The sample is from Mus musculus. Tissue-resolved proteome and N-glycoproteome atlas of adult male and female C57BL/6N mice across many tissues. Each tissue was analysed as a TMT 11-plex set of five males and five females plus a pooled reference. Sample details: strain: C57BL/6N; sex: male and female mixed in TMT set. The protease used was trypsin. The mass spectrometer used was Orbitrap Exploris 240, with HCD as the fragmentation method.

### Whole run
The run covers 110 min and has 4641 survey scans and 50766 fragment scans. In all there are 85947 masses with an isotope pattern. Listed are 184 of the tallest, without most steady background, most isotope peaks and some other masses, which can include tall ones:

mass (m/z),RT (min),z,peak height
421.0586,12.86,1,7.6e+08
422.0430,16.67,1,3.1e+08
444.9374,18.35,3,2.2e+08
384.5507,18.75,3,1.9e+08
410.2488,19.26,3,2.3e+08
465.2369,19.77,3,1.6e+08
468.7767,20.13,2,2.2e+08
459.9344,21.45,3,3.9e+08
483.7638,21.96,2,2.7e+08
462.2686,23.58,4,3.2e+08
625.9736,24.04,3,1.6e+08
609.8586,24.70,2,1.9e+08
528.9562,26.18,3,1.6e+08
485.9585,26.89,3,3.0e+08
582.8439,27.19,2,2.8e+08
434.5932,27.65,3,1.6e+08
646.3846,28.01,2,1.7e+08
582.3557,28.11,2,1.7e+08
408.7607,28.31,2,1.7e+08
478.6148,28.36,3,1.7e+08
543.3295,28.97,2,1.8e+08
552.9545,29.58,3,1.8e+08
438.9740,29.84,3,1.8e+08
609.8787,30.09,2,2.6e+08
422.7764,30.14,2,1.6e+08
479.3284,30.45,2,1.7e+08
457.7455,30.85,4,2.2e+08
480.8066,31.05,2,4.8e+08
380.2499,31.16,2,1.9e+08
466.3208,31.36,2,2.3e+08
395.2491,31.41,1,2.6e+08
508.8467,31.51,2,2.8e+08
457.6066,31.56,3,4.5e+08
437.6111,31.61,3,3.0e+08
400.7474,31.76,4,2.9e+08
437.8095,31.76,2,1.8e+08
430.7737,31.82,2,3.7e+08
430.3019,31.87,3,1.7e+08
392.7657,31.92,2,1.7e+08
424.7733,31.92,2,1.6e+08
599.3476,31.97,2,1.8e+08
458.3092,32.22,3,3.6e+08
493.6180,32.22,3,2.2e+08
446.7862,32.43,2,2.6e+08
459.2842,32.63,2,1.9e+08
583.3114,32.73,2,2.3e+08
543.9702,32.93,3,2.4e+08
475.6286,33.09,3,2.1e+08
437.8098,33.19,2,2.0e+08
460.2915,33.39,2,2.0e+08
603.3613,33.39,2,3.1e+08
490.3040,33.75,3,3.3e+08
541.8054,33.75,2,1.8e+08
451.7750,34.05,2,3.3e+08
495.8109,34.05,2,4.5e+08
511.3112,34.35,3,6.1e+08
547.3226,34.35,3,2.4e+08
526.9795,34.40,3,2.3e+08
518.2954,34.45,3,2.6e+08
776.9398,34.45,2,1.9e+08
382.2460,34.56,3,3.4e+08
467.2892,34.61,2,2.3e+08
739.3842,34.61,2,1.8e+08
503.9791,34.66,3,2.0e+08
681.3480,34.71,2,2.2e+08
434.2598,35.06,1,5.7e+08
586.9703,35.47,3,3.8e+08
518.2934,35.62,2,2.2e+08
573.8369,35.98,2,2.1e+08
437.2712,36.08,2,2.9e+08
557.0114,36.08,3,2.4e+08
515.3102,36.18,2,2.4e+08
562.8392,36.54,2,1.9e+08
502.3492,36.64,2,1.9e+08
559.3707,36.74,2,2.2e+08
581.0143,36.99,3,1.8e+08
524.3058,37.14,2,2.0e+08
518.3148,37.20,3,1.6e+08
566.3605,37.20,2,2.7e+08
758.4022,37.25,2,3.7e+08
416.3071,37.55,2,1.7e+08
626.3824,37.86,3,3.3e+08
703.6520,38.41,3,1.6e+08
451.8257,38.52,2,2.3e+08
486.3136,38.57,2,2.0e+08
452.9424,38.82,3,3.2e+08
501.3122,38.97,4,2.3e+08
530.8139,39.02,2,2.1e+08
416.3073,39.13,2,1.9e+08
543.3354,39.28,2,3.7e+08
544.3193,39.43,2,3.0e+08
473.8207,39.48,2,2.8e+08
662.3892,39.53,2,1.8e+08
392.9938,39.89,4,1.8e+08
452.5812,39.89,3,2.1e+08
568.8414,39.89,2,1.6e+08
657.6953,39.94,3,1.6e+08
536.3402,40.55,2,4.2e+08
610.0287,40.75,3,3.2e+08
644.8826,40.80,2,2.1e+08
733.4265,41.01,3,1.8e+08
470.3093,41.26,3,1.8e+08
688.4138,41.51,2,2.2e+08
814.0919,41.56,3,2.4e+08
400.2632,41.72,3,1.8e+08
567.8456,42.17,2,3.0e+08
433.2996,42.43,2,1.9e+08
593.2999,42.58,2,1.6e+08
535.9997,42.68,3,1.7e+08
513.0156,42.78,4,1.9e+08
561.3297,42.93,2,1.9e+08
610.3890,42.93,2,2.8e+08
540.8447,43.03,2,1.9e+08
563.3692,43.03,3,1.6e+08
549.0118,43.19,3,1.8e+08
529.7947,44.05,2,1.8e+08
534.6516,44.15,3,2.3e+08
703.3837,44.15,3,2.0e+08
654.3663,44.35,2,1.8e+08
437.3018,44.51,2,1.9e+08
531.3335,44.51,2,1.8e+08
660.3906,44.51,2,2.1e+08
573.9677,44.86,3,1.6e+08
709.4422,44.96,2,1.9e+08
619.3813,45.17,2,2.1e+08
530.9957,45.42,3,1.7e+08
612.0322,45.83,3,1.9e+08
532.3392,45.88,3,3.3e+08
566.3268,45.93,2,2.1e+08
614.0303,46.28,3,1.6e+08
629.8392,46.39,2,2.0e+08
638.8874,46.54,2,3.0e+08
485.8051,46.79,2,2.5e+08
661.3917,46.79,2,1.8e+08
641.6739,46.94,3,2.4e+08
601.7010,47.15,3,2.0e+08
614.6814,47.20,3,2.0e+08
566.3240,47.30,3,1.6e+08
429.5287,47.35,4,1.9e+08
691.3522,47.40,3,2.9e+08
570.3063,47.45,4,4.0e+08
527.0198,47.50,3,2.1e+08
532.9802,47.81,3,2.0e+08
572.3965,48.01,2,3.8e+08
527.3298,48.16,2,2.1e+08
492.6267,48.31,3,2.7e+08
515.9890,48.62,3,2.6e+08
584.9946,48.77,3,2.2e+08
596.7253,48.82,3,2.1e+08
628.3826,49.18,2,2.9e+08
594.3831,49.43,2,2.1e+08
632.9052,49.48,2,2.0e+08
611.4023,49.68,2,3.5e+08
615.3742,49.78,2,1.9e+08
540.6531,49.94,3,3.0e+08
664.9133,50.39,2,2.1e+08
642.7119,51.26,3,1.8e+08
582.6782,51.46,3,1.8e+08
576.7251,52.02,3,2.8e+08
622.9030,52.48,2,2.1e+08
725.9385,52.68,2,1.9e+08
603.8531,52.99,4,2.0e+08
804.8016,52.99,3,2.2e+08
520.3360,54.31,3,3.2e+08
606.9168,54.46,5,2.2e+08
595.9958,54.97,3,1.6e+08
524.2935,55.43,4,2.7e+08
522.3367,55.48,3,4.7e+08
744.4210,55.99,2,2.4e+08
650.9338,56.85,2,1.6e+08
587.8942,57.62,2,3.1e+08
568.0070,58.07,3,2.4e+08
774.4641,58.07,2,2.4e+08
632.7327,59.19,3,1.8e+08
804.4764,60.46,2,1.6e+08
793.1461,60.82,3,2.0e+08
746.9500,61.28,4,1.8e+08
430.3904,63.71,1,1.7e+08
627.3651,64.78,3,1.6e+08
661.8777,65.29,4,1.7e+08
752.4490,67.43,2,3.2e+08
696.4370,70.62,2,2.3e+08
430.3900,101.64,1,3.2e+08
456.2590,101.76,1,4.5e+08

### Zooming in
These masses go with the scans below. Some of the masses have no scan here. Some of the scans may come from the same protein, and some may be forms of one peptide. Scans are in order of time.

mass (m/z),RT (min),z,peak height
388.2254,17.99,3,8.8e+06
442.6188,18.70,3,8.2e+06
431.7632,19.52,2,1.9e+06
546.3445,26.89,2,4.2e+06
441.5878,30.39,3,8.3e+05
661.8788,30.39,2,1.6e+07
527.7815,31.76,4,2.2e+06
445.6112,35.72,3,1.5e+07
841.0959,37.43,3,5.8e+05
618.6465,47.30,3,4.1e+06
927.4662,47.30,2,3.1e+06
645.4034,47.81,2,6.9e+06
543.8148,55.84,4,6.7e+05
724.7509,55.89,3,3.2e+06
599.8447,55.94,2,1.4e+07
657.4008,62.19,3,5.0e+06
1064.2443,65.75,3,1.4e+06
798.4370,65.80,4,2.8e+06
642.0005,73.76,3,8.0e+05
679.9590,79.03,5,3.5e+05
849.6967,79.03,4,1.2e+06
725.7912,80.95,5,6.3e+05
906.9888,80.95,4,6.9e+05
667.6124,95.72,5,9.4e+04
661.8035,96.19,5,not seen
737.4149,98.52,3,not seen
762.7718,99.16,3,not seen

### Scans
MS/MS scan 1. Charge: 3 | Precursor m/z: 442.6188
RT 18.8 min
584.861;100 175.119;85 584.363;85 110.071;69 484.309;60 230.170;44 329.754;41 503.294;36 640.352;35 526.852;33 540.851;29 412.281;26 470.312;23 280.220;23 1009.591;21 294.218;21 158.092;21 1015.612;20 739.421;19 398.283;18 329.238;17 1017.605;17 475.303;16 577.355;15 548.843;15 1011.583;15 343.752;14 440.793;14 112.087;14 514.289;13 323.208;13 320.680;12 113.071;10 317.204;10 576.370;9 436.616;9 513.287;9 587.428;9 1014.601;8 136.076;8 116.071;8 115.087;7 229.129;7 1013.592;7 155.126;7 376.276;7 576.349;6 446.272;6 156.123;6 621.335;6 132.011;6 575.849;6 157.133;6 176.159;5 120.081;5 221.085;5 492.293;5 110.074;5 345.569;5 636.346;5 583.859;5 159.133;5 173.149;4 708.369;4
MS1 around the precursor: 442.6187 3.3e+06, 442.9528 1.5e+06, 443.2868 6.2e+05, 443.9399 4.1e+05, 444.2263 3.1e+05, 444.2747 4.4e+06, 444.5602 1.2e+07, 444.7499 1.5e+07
Top hit: no confident match

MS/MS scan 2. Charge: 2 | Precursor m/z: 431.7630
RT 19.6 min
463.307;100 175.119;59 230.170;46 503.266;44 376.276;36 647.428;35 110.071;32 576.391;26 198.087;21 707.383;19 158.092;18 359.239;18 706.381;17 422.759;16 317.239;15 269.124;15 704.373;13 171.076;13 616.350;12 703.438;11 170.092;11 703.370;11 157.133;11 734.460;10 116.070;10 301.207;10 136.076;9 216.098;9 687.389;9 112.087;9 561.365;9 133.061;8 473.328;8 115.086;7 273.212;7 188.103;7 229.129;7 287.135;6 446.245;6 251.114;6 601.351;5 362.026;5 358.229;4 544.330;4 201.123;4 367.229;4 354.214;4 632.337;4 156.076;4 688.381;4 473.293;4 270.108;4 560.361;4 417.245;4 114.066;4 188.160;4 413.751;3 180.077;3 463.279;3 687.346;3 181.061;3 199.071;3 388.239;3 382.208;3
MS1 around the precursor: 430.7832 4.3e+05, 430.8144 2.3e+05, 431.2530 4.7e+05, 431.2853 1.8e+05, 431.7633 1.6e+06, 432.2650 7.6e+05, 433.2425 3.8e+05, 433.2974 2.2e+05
Top hit: AGSAISK[TMT6plex]
Confidence: 0.99
Runners-up: n/a
From: Endonuclease 8-like 3 (Neil3, Q8K203)
What each peak is:
188.103: a3
198.087: b3-H2O
216.098: b3
230.170: tag ion
269.124: b4-H2O
287.135: b4
376.276: y1
382.208: b5-H2O
422.759: p-H2O++
463.307: y2
576.391: y3
647.428: y4
734.460: y5

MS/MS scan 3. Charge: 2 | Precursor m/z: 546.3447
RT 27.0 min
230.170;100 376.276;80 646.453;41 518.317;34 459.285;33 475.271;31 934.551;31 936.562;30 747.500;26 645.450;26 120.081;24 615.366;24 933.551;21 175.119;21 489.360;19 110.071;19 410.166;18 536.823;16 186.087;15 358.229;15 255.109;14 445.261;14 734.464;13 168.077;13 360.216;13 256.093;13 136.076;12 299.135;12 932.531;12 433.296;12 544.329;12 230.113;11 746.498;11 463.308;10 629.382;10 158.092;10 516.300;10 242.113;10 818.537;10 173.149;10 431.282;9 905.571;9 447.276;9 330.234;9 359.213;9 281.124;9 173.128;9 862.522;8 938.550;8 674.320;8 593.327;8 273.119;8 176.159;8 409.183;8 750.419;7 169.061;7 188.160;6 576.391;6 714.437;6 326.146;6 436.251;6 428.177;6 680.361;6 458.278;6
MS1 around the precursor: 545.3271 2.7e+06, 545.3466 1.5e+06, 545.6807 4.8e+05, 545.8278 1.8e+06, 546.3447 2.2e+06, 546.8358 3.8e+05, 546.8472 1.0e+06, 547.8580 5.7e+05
Relative to scan 2, this peptide measures about 229.16 Da heavier. Shared peaks include scan 2's y1, y2, y3 and y5. Shifted by that mass: that scan's b3 to 445.261, b4 to 516.300.
Top hit: [TMT6plex]-AGSAISK[TMT6plex]
Confidence: 0.99
Runners-up: n/a
From: Endonuclease 8-like 3 (Neil3, Q8K203)
What each peak is:
230.170: tag ion
330.234: a2
358.229: b2
376.276: y1
445.261: b3
463.308: y2
516.300: b4
576.391: y3
629.382: b5
734.464: y5

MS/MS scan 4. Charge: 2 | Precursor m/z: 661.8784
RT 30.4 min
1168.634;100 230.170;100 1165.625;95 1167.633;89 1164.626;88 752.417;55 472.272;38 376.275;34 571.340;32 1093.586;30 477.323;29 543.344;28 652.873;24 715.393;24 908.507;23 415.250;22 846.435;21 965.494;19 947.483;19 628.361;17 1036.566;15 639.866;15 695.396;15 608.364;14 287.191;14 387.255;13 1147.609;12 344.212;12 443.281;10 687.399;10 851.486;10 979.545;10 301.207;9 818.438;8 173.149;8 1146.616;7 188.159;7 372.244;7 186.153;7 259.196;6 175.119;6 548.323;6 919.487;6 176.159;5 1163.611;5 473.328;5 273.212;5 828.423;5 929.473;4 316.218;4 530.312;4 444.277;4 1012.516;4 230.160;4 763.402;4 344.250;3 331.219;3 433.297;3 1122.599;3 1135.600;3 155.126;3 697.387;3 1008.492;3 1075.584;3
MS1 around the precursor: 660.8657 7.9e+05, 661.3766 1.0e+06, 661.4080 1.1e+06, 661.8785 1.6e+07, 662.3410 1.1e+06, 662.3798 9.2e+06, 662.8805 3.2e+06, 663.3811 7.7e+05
Top hit: [TMT6plex]-GGAGVGSMTK[TMT6plex]
Confidence: 0.99
Runners-up: n/a
From: Small ribosomal subunit protein eS19 (Rps19, Q9CZX8)
What each peak is:
230.170: tag ion
259.196: a1
287.191: b1
316.218: a2
344.212: b2
376.275: y1
387.255: a3
415.250: b3
444.277: a4
472.272: b4
477.323: y2
543.344: a5
571.340: b5
608.364: y3
628.361: b6
652.873: p-H2O++
687.399: a7
695.396: y4
697.387: b7-H2O
715.393: b7
752.417: y5
818.438: a8
828.423: b8-H2O
846.435: b8
851.486: y6
908.507: y7
919.487: a9
929.473: b9-H2O
947.483: b9
979.545: y8
1036.566: y9

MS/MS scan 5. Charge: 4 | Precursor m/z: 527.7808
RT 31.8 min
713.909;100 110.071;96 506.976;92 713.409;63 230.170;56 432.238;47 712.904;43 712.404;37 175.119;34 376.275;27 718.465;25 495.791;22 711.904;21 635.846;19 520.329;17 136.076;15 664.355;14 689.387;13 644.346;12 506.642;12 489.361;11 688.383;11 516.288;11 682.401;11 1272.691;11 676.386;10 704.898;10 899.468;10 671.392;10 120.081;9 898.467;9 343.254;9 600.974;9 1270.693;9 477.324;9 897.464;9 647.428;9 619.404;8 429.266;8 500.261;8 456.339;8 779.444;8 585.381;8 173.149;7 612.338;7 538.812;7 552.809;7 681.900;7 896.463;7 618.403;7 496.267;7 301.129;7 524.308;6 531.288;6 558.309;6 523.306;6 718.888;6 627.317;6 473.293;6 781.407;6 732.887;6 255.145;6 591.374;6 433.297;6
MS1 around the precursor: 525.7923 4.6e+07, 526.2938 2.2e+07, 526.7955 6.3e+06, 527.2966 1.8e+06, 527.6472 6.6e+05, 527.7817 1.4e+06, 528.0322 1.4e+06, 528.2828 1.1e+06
Top hit: [TMT6plex]-LLETTDRPDGHQNNLR
Confidence: 0.99
Runners-up: n/a
From: Importin subunit beta-1 (Kpnb1, P70168)
What each peak is:
110.071: imm. H
175.119: y1
230.170: tag ion
343.254: b1
456.339: b2
516.288: y4
585.381: b3
627.317: y5-NH3
635.846: b9++
644.346: y5
664.355: b10++
732.887: b11++
781.407: y6
1270.693: b9

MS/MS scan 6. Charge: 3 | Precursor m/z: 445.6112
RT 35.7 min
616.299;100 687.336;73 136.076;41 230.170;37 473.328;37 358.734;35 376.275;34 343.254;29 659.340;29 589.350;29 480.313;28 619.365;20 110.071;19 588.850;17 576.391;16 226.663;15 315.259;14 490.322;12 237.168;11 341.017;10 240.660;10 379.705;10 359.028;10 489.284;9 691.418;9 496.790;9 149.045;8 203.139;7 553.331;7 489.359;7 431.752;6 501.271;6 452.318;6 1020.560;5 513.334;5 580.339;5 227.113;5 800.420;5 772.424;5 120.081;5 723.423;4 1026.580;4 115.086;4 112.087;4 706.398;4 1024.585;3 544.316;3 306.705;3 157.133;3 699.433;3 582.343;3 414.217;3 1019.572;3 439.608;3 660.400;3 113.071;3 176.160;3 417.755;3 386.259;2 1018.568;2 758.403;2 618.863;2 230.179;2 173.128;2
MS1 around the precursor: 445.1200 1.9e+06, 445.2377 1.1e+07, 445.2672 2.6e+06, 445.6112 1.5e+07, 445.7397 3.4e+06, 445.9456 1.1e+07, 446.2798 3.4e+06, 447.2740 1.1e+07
Top hit: [TMT6plex]-IFESRPK[TMT6plex]
Confidence: 0.99
Runners-up: n/a
From: Glutathione S-transferase theta-3 (Gstt3, Q99L20)
What each peak is:
112.087: imm. R-NH3
120.081: imm. F
230.170: tag ion
237.168: y2++
306.705: y3-NH3++
315.259: a1
343.254: b1
358.734: y4++
376.275: y1
431.752: b5++
439.608: p-H2O+++
473.328: y2
490.322: b2
496.790: y6++
619.365: b3
699.433: y4-NH3
706.398: b4

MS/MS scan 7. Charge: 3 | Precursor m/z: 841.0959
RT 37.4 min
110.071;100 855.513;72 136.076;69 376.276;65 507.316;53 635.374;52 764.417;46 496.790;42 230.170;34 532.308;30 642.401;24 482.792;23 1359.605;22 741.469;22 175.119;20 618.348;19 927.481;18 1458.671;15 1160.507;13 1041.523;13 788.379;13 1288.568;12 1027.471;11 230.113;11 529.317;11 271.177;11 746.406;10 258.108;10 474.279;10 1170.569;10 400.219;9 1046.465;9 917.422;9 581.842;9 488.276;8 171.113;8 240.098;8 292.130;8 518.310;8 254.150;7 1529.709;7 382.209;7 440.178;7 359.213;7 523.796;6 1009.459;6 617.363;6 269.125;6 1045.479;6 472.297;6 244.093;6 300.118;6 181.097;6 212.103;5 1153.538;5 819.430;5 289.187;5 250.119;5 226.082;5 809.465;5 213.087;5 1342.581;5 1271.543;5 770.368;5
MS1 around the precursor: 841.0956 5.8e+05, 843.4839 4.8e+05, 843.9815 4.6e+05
Top hit: [TMT6plex]-ELGLVNHAVAQNEEGNAAYHR
Confidence: 0.99
Runners-up: n/a
From: Enoyl-CoA hydratase domain-containing protein 2, mitochondrial (Echdc2, Q3TLP5)
What each peak is:
110.071: imm. H
136.076: imm. Y
171.113: internal LG
175.119: y1
226.082: internal NE-H2O
230.170: tag ion
244.093: internal NE
359.213: b1
472.297: b2
488.276: b7-NH3++
496.790: b7++
523.796: b8-NH3++
529.317: b3
532.308: b8++
581.842: b9++
617.363: b10++
642.401: b4
741.469: b5
788.379: y7
855.513: b6
917.422: y8
1046.465: y9
1160.507: y10
1271.543: y11-NH3
1288.568: y11
1342.581: y12-NH3
1359.605: y12
1458.671: y13
1529.709: y14

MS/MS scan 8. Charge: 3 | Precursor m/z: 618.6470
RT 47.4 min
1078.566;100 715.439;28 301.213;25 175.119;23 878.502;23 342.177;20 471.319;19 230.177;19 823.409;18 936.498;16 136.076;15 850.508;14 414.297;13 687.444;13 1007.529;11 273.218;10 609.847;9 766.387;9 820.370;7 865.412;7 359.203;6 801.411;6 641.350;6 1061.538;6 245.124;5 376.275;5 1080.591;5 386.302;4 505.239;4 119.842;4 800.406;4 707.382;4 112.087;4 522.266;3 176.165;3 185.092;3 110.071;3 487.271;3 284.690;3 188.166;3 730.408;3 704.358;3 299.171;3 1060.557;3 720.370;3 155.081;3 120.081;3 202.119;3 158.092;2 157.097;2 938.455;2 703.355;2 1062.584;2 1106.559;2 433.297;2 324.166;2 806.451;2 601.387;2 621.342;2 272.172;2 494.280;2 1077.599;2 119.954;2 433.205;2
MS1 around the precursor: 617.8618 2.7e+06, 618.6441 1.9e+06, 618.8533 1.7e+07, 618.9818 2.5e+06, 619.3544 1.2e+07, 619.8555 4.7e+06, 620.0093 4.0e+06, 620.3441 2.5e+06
Top hit: [TMT6plex]-EQMSDVEVGTFVQR
Confidence: 0.90
Runners-up: n/a
From: Enoyl-CoA hydratase domain-containing protein 2, mitochondrial (Echdc2, Q3TLP5)
What each peak is:
112.087: imm. R-NH3
120.081: imm. F
158.092: y1-NH3
175.119: y1
487.271: b2
707.382: y6
806.451: y7
820.370: b5
Likely co-fragmented peptide: [TMT6plex]-ALGPFYPSR/2 at m/z 618.85, with y3 359.203, y4 522.266, y6 766.387, y7 823.409, b6 878.502, y8 936.498, b8 1062.584

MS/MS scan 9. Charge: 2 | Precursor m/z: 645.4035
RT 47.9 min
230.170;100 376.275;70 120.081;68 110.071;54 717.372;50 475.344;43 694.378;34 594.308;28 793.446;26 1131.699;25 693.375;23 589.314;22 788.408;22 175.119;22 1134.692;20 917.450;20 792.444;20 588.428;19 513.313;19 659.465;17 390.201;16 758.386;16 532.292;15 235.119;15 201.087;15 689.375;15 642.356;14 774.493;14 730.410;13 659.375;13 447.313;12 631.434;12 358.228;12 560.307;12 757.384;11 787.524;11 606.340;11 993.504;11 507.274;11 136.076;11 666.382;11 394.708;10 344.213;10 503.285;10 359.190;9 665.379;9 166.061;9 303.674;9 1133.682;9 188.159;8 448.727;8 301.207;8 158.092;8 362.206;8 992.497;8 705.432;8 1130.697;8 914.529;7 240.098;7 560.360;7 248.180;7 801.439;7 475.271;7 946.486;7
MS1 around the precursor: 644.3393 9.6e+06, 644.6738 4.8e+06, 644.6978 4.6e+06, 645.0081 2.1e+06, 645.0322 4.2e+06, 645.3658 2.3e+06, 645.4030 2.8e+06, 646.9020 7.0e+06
Top hit: [TMT6plex]-C[Carbamidomethyl]LGVALAK[TMT6plex]
Confidence: 0.99
Runners-up: n/a
From: Enoyl-CoA hydratase domain-containing protein 2, mitochondrial (Echdc2, Q3TLP5)
What each peak is:
230.170: tag ion
362.206: a1
376.275: y1
390.201: b1
447.313: y2
503.285: b2
560.307: b3
631.434: y4
659.375: b4
730.410: b5
787.524: y6
914.529: b7
Likely co-fragmented peptide: [TMT6plex]-NYSVVFPHDEPLAGR/3 at m/z 644.01, with y1 175.119, b2 507.274, y5 513.313, b3 594.308, y6 642.356, b4 693.375, y7 757.384, b5 792.444

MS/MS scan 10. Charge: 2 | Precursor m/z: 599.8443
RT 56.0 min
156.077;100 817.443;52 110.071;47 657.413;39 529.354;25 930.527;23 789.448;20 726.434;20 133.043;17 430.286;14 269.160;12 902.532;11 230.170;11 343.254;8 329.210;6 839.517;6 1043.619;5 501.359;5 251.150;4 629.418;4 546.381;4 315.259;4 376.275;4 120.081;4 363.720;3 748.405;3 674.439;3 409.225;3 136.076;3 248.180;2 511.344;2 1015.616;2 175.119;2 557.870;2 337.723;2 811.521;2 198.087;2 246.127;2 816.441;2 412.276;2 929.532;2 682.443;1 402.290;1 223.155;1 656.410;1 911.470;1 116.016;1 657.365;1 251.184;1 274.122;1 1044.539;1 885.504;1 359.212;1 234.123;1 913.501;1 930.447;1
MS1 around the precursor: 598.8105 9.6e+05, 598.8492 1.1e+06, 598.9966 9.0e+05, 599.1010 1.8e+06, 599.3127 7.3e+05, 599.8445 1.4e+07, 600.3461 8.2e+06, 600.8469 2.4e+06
Top hit: [TMT6plex]-LSVQC[Carbamidomethyl]LLH
Confidence: 0.99
Runners-up: n/a
From: Glutathione S-transferase theta-3 (Gstt3, Q99L20)
What each peak is:
110.071: imm. H
133.043: imm. C(cam)
156.077: y1
230.170: tag ion
246.127: internal C[Carbamidomethyl]L-CO
251.150: y2-H2O
269.160: y2
274.122: internal C[Carbamidomethyl]L
315.259: a1
343.254: b1
402.290: a2
412.276: b2-H2O
430.286: b2
501.359: a3
511.344: b3-H2O
529.354: b3
629.418: a4
657.413: b4
789.448: a5
817.443: b5
902.532: a6
913.501: b6-NH3
930.527: b6
1015.616: a7
1043.619: b7

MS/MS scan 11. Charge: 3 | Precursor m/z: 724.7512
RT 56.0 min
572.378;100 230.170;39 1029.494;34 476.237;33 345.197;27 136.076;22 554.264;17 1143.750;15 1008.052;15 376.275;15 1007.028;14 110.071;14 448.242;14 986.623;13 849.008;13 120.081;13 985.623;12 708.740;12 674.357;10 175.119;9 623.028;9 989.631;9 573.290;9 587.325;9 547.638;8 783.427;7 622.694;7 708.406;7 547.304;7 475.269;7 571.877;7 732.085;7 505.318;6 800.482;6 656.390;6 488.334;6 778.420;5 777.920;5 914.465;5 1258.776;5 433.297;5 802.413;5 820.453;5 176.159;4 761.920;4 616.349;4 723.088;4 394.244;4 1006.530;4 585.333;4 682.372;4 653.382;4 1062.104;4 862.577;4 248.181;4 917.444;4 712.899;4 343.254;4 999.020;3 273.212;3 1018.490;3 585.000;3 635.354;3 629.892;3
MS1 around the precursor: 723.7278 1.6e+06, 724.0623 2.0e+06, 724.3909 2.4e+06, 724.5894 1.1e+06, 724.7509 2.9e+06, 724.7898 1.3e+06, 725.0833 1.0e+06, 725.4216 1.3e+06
Top hit: [TMT6plex]-DMPPLMDPALK[TMT6plex]EK[TMT6plex]
Confidence: 0.99
Runners-up: n/a
From: Glutathione S-transferase theta-3 (Gstt3, Q99L20)
What each peak is:
230.170: tag ion
345.197: b1
376.275: y1
448.242: a2
476.237: b2
488.334: y4++
505.318: y2
554.264: internal PPLMD
572.378: y6++
573.290: b3
629.892: y7++
783.427: b5
800.482: y10++
849.008: y11++
862.577: y3
914.465: b6
1029.494: b7
1143.750: y6
1258.776: y7

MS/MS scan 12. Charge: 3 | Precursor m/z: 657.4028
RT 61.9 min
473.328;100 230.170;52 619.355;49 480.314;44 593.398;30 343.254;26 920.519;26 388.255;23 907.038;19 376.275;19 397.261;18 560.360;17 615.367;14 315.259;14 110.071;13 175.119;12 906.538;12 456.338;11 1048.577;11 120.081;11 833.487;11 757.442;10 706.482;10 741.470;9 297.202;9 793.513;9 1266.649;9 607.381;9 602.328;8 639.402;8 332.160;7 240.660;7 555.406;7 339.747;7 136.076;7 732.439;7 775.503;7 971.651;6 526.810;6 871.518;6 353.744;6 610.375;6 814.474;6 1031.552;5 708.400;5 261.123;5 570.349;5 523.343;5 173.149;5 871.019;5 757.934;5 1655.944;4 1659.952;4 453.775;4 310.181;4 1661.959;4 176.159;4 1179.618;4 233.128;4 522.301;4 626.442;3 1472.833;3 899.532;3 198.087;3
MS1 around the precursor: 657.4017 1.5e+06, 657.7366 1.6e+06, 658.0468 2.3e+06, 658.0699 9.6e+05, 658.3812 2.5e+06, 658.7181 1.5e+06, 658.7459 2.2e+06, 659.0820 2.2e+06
Top hit: [TMT6plex]-LLVADK[TMT6plex]DFSFK[TMT6plex]
Confidence: 0.99
Runners-up: n/a
From: Oxidoreductase NAD-binding domain-containing protein 1 (Oxnad1, Q8VE38)
What each peak is:
120.081: imm. F
230.170: tag ion
315.259: a1
343.254: b1
376.275: y1
456.338: b2
523.343: y2
555.406: b3
607.381: b7++
610.375: y3
615.367: y6++
626.442: b4
708.400: y8++
741.470: b5
757.442: y4
757.934: y9++
814.474: y10++

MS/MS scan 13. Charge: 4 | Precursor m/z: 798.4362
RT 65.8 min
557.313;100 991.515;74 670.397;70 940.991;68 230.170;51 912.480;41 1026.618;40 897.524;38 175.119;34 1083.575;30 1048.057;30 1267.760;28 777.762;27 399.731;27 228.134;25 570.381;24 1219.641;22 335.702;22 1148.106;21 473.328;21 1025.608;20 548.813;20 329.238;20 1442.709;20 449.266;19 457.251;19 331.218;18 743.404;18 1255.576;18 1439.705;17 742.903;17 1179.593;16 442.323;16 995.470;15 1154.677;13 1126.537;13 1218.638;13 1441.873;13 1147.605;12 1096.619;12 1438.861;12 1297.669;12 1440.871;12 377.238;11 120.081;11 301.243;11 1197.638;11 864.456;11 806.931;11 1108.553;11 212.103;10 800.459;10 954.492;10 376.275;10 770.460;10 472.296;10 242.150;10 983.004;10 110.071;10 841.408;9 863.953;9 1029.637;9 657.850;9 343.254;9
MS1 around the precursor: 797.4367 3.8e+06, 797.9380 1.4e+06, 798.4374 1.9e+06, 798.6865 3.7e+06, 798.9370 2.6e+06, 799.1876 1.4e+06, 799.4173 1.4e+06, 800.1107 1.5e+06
Top hit: [TMT6plex]-TPEIQVQALTGPNQGITEILMNRPNAR
Confidence: 0.99
Runners-up: n/a
From: Enoyl-CoA hydratase domain-containing protein 2, mitochondrial (Echdc2, Q3TLP5)
What each peak is:
175.119: y1
212.103: internal PN
228.134: internal QV
230.170: tag ion
242.150: internal IQ
331.218: b1
457.251: y4
557.313: b3
657.850: y11++
670.397: b4
742.903: y13++
743.404: y13++ isotope
806.931: y14++
841.408: y7-NH3
863.953: y15++
864.456: y15++ isotope
897.524: b6
912.480: y16++
940.991: y17++
954.492: y8-NH3
983.004: y18-NH3++
991.515: y18++
1048.057: y19++
1083.575: y20++
1096.619: b8
1147.605: y21++
1148.106: y21++ isotope
1297.669: y11-NH3

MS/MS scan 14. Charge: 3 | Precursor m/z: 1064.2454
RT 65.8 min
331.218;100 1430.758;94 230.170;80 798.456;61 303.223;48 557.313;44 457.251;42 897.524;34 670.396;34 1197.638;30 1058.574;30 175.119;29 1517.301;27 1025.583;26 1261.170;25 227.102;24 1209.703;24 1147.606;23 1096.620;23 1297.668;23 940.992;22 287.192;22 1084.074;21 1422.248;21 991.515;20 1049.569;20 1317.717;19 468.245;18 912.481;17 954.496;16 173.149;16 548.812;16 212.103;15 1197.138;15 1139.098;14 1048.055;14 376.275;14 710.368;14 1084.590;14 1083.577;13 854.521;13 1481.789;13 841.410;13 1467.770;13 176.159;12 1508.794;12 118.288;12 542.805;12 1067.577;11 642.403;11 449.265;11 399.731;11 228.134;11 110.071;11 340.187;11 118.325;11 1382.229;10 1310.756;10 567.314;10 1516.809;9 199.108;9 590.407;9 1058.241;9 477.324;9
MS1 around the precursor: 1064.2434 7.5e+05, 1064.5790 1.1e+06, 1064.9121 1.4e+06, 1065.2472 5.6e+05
The same neutral mass as scan 13, at another charge and at about the same time. Recurring here: scan 13's y1, y4, y16++, y17++, y18++, y19++, y20++ and y21++.
Top hit: [TMT6plex]-TPEIQVQALTGPNQGITEILMNRPNAR
Confidence: 0.99
Runners-up: n/a
From: Enoyl-CoA hydratase domain-containing protein 2, mitochondrial (Echdc2, Q3TLP5)
What each peak is:
175.119: y1
199.108: internal PE-CO
212.103: internal PN
227.102: internal PE
228.134: internal QV
230.170: tag ion
303.223: a1
331.218: b1
340.187: internal PEI
457.251: y4
468.245: internal PEIQ
542.805: y9++
557.313: b3
567.314: internal PEIQV
642.403: a4
670.396: b4
710.368: y6-NH3
798.456: b5
841.410: y7-NH3
897.524: b6
912.481: y16++
940.992: y17++
954.496: y8-NH3
991.515: y18++
1025.583: b7
1048.055: y19++
1058.241: p-H2O+++
1058.574: p-NH3+++
1067.577: y9-NH3
1083.577: y20++
1084.074: y20++ isotope
1096.620: b8
1139.098: y21-NH3++
1147.606: y21++
1197.138: y22++
1197.638: y22++ isotope
1209.703: b9
1261.170: y23++
1297.668: y11-NH3
1310.756: b10
1317.717: y24++
1382.229: y25++
1422.248: y26-NH3++
1430.758: y26++
1467.770: y13-NH3
1508.794: b26++

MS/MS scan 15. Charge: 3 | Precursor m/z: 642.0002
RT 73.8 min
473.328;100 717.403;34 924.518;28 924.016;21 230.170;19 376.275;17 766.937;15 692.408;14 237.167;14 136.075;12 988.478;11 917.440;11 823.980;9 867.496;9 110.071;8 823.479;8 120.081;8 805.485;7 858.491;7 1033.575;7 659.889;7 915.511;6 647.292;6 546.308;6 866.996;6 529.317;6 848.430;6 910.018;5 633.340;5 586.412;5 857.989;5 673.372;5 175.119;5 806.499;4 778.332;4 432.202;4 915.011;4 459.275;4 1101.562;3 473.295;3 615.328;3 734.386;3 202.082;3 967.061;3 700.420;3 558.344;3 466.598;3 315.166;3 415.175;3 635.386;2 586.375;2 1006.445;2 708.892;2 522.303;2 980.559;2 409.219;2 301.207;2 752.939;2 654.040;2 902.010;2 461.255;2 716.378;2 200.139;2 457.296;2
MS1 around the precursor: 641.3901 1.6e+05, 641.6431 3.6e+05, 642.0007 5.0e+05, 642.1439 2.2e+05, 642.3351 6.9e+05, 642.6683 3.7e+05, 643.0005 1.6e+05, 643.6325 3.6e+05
Top hit: [TMT6plex]-GLELYLDLMSQPC[Carbamidomethyl]R
Confidence: 0.90
Runners-up: n/a
From: Glutathione S-transferase theta-3 (Gstt3, Q99L20)
What each peak is:
136.075: imm. Y
175.119: y1
230.170: tag ion
415.175: y3-NH3
432.202: y3
529.317: b3
647.292: y5
778.332: y6
1006.445: y8
1033.575: b7

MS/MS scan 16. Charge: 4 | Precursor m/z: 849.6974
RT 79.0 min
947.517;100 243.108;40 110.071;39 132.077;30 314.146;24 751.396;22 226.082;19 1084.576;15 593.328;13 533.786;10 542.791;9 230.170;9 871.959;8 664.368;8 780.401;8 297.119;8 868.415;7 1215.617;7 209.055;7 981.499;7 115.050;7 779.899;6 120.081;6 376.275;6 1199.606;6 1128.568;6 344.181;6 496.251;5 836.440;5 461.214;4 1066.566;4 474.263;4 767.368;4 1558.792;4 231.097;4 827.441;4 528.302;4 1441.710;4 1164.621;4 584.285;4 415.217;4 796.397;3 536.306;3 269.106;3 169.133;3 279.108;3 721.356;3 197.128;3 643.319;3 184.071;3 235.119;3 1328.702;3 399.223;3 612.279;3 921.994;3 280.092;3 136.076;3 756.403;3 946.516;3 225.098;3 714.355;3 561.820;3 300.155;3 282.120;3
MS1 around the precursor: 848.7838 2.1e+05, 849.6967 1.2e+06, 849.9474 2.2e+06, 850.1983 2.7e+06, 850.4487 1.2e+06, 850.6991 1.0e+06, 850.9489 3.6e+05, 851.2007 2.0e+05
Top hit: NQAFLTGSHISVADLVAITELMHPVSAGC[Carbamidomethyl]K[TMT6plex]
Confidence: 0.99
Runners-up: n/a
From: Glutathione S-transferase theta-3 (Gstt3, Q99L20)
What each peak is:
110.071: imm. H
120.081: imm. F
169.133: internal PV-CO
197.128: internal PV
225.098: b2-H2O
226.082: b2-NH3
230.170: tag ion
231.097: internal TE
235.119: internal HP
243.108: b2
269.106: internal MH
282.120: internal GSH
297.119: b3-NH3
300.155: internal ADL
314.146: b3
344.181: internal ITE
376.275: y1
399.223: internal VADL
415.217: internal AITE
461.214: b4
474.263: y7++
533.786: y8-H2O++
536.306: y2
542.791: y8++
593.328: y3
664.368: y4
714.355: b7-H2O
721.356: b14++
751.396: y5
779.899: y12++
780.401: y12++ isotope
827.441: b16++
836.440: y13++
871.959: y14++
947.517: y7
1066.566: y8-H2O
1084.576: y8
1215.617: y9
1328.702: y10
1441.710: b14
1558.792: y12

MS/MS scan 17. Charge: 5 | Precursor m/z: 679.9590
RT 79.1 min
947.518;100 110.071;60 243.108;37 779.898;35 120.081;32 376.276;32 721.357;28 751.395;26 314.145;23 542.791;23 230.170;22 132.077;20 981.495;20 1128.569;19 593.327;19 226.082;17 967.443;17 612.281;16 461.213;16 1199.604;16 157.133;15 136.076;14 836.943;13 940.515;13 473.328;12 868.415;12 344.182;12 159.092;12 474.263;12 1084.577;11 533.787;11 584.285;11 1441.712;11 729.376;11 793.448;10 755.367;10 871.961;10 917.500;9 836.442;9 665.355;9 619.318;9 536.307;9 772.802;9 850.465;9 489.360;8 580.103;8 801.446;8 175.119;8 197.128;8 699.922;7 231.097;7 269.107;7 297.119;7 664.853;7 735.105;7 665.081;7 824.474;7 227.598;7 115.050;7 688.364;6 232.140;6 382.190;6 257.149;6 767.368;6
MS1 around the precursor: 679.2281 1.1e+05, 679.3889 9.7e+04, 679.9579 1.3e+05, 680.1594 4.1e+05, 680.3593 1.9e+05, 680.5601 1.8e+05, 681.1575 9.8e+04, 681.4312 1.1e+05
Same neutral mass as scan 16, in a different charge state and at about the same time. Shared peaks include scan 16's y5, y7, y7++, y8, y8++, y12++, y13++ and y14++.
Top hit: NQAFLTGSHISVADLVAITELMHPVSAGC[Carbamidomethyl]K[TMT6plex]
Confidence: 0.99
Runners-up: n/a
From: Glutathione S-transferase theta-3 (Gstt3, Q99L20)
What each peak is:
110.071: imm. H
120.081: imm. F
197.128: internal PV
226.082: b2-NH3
230.170: tag ion
231.097: internal TE
243.108: b2
269.107: internal MH
297.119: b3-NH3
314.145: b3
344.182: internal ITE
376.276: y1
382.190: internal LMH
461.213: b4
474.263: y7++
533.787: y8-H2O++
536.307: y2
542.791: y8++
593.327: y3
619.318: b12-H2O++
664.853: y10++
665.355: y10++ isotope
721.357: b14++
729.376: y11++
751.395: y5
779.898: y12++
836.442: y13++
836.943: y13++ isotope
850.465: y6
871.961: y14++
947.518: y7
1084.577: y8
1441.712: b14

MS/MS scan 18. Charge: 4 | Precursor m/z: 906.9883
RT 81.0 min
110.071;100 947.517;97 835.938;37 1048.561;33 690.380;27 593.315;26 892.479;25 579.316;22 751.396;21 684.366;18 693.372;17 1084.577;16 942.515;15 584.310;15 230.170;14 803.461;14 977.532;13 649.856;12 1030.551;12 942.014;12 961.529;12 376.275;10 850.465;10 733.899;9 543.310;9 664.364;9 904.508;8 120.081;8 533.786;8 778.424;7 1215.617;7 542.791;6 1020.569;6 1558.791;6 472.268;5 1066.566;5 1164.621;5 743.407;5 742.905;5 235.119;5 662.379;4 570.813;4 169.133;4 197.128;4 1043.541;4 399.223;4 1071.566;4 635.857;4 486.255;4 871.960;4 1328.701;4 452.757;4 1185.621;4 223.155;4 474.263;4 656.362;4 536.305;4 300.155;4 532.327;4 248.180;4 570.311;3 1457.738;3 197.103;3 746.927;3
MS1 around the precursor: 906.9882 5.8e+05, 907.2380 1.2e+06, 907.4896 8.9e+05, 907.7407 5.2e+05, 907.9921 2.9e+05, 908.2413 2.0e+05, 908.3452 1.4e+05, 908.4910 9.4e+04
Compared with scan 16, the neutral mass is about 229.16 Da heavier. Shared peaks include scan 16's y7, y7++, y8, y8++, y9, y10, y12 and y14++. Shifted by that mass, divided by the ion's charge: that scan's b2 to 472.268, b3 to 543.310, b4 to 690.380, b14++ to 835.938, b16++ to 942.014.
Top hit: [TMT6plex]-NQAFLTGSHISVADLVAITELMHPVSAGC[Carbamidomethyl]K[TMT6plex]
Confidence: 0.99
Runners-up: n/a
From: Glutathione S-transferase theta-3 (Gstt3, Q99L20)
What each peak is:
110.071: imm. H
120.081: imm. F
169.133: internal PV-CO
197.128: internal PV
230.170: tag ion
235.119: internal HP
300.155: internal ADL
376.275: y1
399.223: internal VADL
472.268: b2
474.263: y7++
533.786: y8-H2O++
536.305: y2
542.791: y8++
543.310: b3
584.310: b9-H2O++
593.315: b9++
649.856: b10++
662.379: a4
664.364: y4
684.366: b11-H2O++
690.380: b4
693.372: b11++
733.899: b12-H2O++
742.905: b12++
743.407: b12++ isotope
751.396: y5
778.424: b13++
803.461: b5
835.938: b14++
850.465: y6
871.960: y14++
892.479: b15++
904.508: b6
942.014: b16++
942.515: b16++ isotope
947.517: y7
961.529: b7
977.532: b17++
1020.569: a8
1030.551: b28+++
1048.561: b8
1066.566: y8-H2O
1084.577: y8
1185.621: b9
1215.617: y9
1328.701: y10
1457.738: y11
1558.791: y12

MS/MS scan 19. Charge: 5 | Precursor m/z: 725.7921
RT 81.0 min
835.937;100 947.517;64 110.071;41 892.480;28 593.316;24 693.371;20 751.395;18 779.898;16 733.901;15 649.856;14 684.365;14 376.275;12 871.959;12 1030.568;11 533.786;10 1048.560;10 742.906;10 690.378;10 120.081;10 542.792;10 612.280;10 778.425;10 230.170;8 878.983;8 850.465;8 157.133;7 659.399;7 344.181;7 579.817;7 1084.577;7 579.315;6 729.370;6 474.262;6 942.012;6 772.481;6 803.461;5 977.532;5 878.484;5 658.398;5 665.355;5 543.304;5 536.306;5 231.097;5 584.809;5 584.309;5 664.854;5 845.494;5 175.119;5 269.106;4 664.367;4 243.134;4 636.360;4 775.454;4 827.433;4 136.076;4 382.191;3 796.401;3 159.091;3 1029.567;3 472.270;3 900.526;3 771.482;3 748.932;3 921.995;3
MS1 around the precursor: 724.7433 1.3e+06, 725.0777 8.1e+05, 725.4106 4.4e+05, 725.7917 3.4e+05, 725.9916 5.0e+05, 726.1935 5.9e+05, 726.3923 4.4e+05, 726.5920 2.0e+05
Same neutral mass as scan 18, at another charge and at about the same time. The peaks in common include that scan's y4, y5, y6, y7, y7++, y8, y8++ and y14++.
Top hit: [TMT6plex]-NQAFLTGSHISVADLVAITELMHPVSAGC[Carbamidomethyl]K[TMT6plex]
Confidence: 0.99
Runners-up: n/a
From: Glutathione S-transferase theta-3 (Gstt3, Q99L20)
What each peak is:
110.071: imm. H
120.081: imm. F
230.170: tag ion
231.097: internal TE
243.134: internal EL
269.106: internal MH
344.181: internal ITE
376.275: y1
382.191: internal LMH
472.270: b2
474.262: y7++
533.786: y8-H2O++
536.306: y2
542.792: y8++
543.304: b3
584.309: b9-H2O++
584.809: b9-H2O++ isotope
593.316: b9++
649.856: b10++
664.367: y4
664.854: y10++
665.355: y10++ isotope
684.365: b11-H2O++
690.378: b4
693.371: b11++
729.370: y11++
733.901: b12-H2O++
742.906: b12++
751.395: y5
778.425: b13++
779.898: y12++
803.461: b5
835.937: b14++
850.465: y6
871.959: y14++
892.480: b15++
942.012: b16++
947.517: y7
977.532: b17++
1048.560: b8
1084.577: y8
Likely co-fragmented peptide: [TMT6plex]-DTVLLEELGQASGLVLER/3 at m/z 724.41, with y1 175.119, b4 658.398, b5 771.482, b6 900.526, b7 1029.567

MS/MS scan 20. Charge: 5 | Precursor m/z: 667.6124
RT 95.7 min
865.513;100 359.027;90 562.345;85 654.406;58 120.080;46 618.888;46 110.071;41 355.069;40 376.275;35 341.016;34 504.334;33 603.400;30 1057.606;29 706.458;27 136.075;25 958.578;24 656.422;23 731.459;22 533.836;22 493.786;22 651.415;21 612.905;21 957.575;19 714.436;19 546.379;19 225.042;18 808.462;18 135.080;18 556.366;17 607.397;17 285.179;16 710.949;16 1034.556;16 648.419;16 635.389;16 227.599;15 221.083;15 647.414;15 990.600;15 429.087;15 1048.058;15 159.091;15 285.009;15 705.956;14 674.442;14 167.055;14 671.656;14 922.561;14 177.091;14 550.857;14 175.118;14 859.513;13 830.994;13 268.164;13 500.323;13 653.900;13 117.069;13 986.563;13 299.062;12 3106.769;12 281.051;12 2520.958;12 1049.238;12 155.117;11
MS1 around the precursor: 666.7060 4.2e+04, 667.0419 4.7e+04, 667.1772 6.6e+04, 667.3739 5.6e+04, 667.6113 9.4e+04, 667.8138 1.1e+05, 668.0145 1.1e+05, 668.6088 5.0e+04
Top hit: [TMT6plex]-SVK[TMT6plex]PQILSVFGDIALAIGGEFK[TMT6plex]K[TMT6plex]
Confidence: 0.99
Runners-up: n/a
From: Importin subunit beta-1 (Kpnb1, P70168)
What each peak is:
120.080: imm. F
376.275: y1
533.836: y5++
556.366: b6++
562.345: y6++
612.905: b7++
618.888: y7++
647.414: b8-H2O++
654.406: y8++
656.422: b8++
705.956: b9++
710.949: y9++
865.513: b12++
957.575: b14++

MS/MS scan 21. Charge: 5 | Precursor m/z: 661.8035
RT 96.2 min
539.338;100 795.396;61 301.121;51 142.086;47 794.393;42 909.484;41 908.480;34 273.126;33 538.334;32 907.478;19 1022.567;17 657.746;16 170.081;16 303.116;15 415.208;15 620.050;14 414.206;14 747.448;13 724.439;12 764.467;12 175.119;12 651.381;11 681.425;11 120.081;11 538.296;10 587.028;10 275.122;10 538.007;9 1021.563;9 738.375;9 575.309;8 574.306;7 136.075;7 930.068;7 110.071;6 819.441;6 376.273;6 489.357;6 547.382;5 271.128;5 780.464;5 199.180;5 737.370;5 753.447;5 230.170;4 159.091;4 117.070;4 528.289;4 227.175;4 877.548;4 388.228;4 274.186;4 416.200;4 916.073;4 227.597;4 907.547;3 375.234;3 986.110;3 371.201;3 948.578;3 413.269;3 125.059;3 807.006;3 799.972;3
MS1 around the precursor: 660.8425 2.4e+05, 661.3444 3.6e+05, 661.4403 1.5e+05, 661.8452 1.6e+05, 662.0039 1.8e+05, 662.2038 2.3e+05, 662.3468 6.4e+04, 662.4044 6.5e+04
Top hit: [TMT6plex]-K[TMT6plex]VPALK[TMT6plex]DGDFVLAESVAILLYLSR
Confidence: 0.98
Runners-up: n/a
From: Glutathione S-transferase theta-3 (Gstt3, Q99L20)
What each peak is:
120.081: imm. F
136.075: imm. Y
175.119: y1
230.170: tag ion
375.234: y3
538.007: b9+++
538.296: y4
587.028: b10+++
620.050: b11+++
651.381: y5
657.746: b12+++
681.425: b13+++
747.448: y6-NH3
753.447: b15+++
764.467: y6
877.548: y7
948.578: y8
986.110: b12++

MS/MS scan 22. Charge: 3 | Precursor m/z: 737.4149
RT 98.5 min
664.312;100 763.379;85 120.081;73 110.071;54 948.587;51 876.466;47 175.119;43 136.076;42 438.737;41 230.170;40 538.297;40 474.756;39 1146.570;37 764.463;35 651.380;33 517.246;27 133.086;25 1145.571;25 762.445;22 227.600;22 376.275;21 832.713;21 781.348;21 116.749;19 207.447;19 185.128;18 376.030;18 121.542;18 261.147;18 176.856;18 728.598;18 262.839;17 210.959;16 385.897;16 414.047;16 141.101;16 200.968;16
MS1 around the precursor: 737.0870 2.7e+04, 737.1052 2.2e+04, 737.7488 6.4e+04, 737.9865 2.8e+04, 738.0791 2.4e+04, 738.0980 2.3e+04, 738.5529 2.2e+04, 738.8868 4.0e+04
Against scan 21, this peptide measures about 1094.76 Da lighter. The peaks in common include that scan's y1, y4, y5, y6 and y8.
Top hit: [TMT6plex]-DGDFVLAESVAILLYLSR
Confidence: 0.99
Runners-up: n/a
From: Glutathione S-transferase theta-3 (Gstt3, Q99L20)
What each peak is:
120.081: imm. F
136.076: imm. Y
175.119: y1
185.128: internal LA
230.170: tag ion
517.246: b3
538.297: y4
651.380: y5
664.312: b4
763.379: b5
764.463: y6
876.466: b6
948.587: y8
1145.571: b9-H2O

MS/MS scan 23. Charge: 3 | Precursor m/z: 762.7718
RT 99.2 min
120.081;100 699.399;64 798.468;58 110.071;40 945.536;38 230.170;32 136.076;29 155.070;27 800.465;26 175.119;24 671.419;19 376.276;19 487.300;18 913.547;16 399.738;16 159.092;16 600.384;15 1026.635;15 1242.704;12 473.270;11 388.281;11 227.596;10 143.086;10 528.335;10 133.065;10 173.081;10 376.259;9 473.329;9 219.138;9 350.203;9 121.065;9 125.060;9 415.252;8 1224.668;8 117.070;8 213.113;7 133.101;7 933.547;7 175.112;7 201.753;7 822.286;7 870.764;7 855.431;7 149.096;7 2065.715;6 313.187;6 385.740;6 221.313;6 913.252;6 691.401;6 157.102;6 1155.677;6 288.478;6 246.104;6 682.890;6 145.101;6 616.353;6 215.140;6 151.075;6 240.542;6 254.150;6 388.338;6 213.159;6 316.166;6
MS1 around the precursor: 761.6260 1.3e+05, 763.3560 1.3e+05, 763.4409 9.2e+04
Top hit: [TMT6plex]-NALGNVFVSELLEALAQLR
Confidence: 0.99
Runners-up: n/a
From: Enoyl-CoA hydratase domain-containing protein 2, mitochondrial (Echdc2, Q3TLP5)
What each peak is:
120.081: imm. F
175.119: y1
230.170: tag ion
313.187: internal LAQ
415.252: b2
487.300: y4
528.335: b3
600.384: y5
671.419: y6
699.399: b5
798.468: b6
800.465: y7
913.547: y8
945.536: b7
1026.635: y9
1155.677: y10
1242.704: y11

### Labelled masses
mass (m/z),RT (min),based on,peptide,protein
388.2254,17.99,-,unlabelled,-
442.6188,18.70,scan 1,unlabelled,-
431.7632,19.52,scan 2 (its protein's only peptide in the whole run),AGSAISK[TMT6plex],Neil3 (rests on one peptide)
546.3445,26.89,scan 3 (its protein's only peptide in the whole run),[TMT6plex]-AGSAISK[TMT6plex],Neil3 (rests on one peptide)
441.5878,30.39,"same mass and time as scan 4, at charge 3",[TMT6plex]-GGAGVGSMTK[TMT6plex],Rps19
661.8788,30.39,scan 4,[TMT6plex]-GGAGVGSMTK[TMT6plex],Rps19
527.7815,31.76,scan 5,[TMT6plex]-LLETTDRPDGHQNNLR,Kpnb1
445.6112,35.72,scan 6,[TMT6plex]-IFESRPK[TMT6plex],Gstt3
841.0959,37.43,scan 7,[TMT6plex]-ELGLVNHAVAQNEEGNAAYHR,Echdc2
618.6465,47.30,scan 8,[TMT6plex]-EQMSDVEVGTFVQR,Echdc2
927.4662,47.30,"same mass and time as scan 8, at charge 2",[TMT6plex]-EQMSDVEVGTFVQR,Echdc2
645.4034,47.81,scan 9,[TMT6plex]-C[Carbamidomethyl]LGVALAK[TMT6plex],Echdc2
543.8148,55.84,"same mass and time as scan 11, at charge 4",[TMT6plex]-DMPPLMDPALK[TMT6plex]EK[TMT6plex],Gstt3
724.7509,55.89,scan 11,[TMT6plex]-DMPPLMDPALK[TMT6plex]EK[TMT6plex],Gstt3
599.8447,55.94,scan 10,[TMT6plex]-LSVQC[Carbamidomethyl]LLH,Gstt3
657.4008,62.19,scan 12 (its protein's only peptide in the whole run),[TMT6plex]-LLVADK[TMT6plex]DFSFK[TMT6plex],Oxnad1 (rests on one peptide)
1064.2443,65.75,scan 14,[TMT6plex]-TPEIQVQALTGPNQGITEILMNRPNAR,Echdc2
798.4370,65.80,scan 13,[TMT6plex]-TPEIQVQALTGPNQGITEILMNRPNAR,Echdc2
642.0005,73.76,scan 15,[TMT6plex]-GLELYLDLMSQPC[Carbamidomethyl]R,Gstt3
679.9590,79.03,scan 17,NQAFLTGSHISVADLVAITELMHPVSAGC[Carbamidomethyl]K[TMT6plex],Gstt3
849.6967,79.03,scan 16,NQAFLTGSHISVADLVAITELMHPVSAGC[Carbamidomethyl]K[TMT6plex],Gstt3
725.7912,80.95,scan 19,[TMT6plex]-NQAFLTGSHISVADLVAITELMHPVSAGC[Carbamidomethyl]K[TMT6plex],Gstt3
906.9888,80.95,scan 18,[TMT6plex]-NQAFLTGSHISVADLVAITELMHPVSAGC[Carbamidomethyl]K[TMT6plex],Gstt3
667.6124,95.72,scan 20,[TMT6plex]-SVK[TMT6plex]PQILSVFGDIALAIGGEFK[TMT6plex]K[TMT6plex],Kpnb1
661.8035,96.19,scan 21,[TMT6plex]-K[TMT6plex]VPALK[TMT6plex]DGDFVLAESVAILLYLSR,Gstt3
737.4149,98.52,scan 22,[TMT6plex]-DGDFVLAESVAILLYLSR,Gstt3
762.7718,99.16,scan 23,[TMT6plex]-NALGNVFVSELLEALAQLR,Echdc2

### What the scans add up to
- Scans 5 and 20: 2 peptides of Importin subunit beta-1 (Kpnb1, P70168). These scans cover residues 510-525 and 708-730 of its 876 residues.
- Scans 6, 10, 11, 15, 16, 17, 18, 19, 21 and 22: 7 peptides of Glutathione S-transferase theta-3 (Gstt3, Q99L20). These scans cover residues 2-15, 53-76, 154-190, 219-231 and 234-241 of its 241 residues.
- Scans 7, 8, 9, 13, 14 and 23: 5 peptides of Enoyl-CoA hydratase domain-containing protein 2, mitochondrial (Echdc2, Q3TLP5). These scans cover residues 31-76, 104-117, 184-191 and 207-227 of its 296 residues.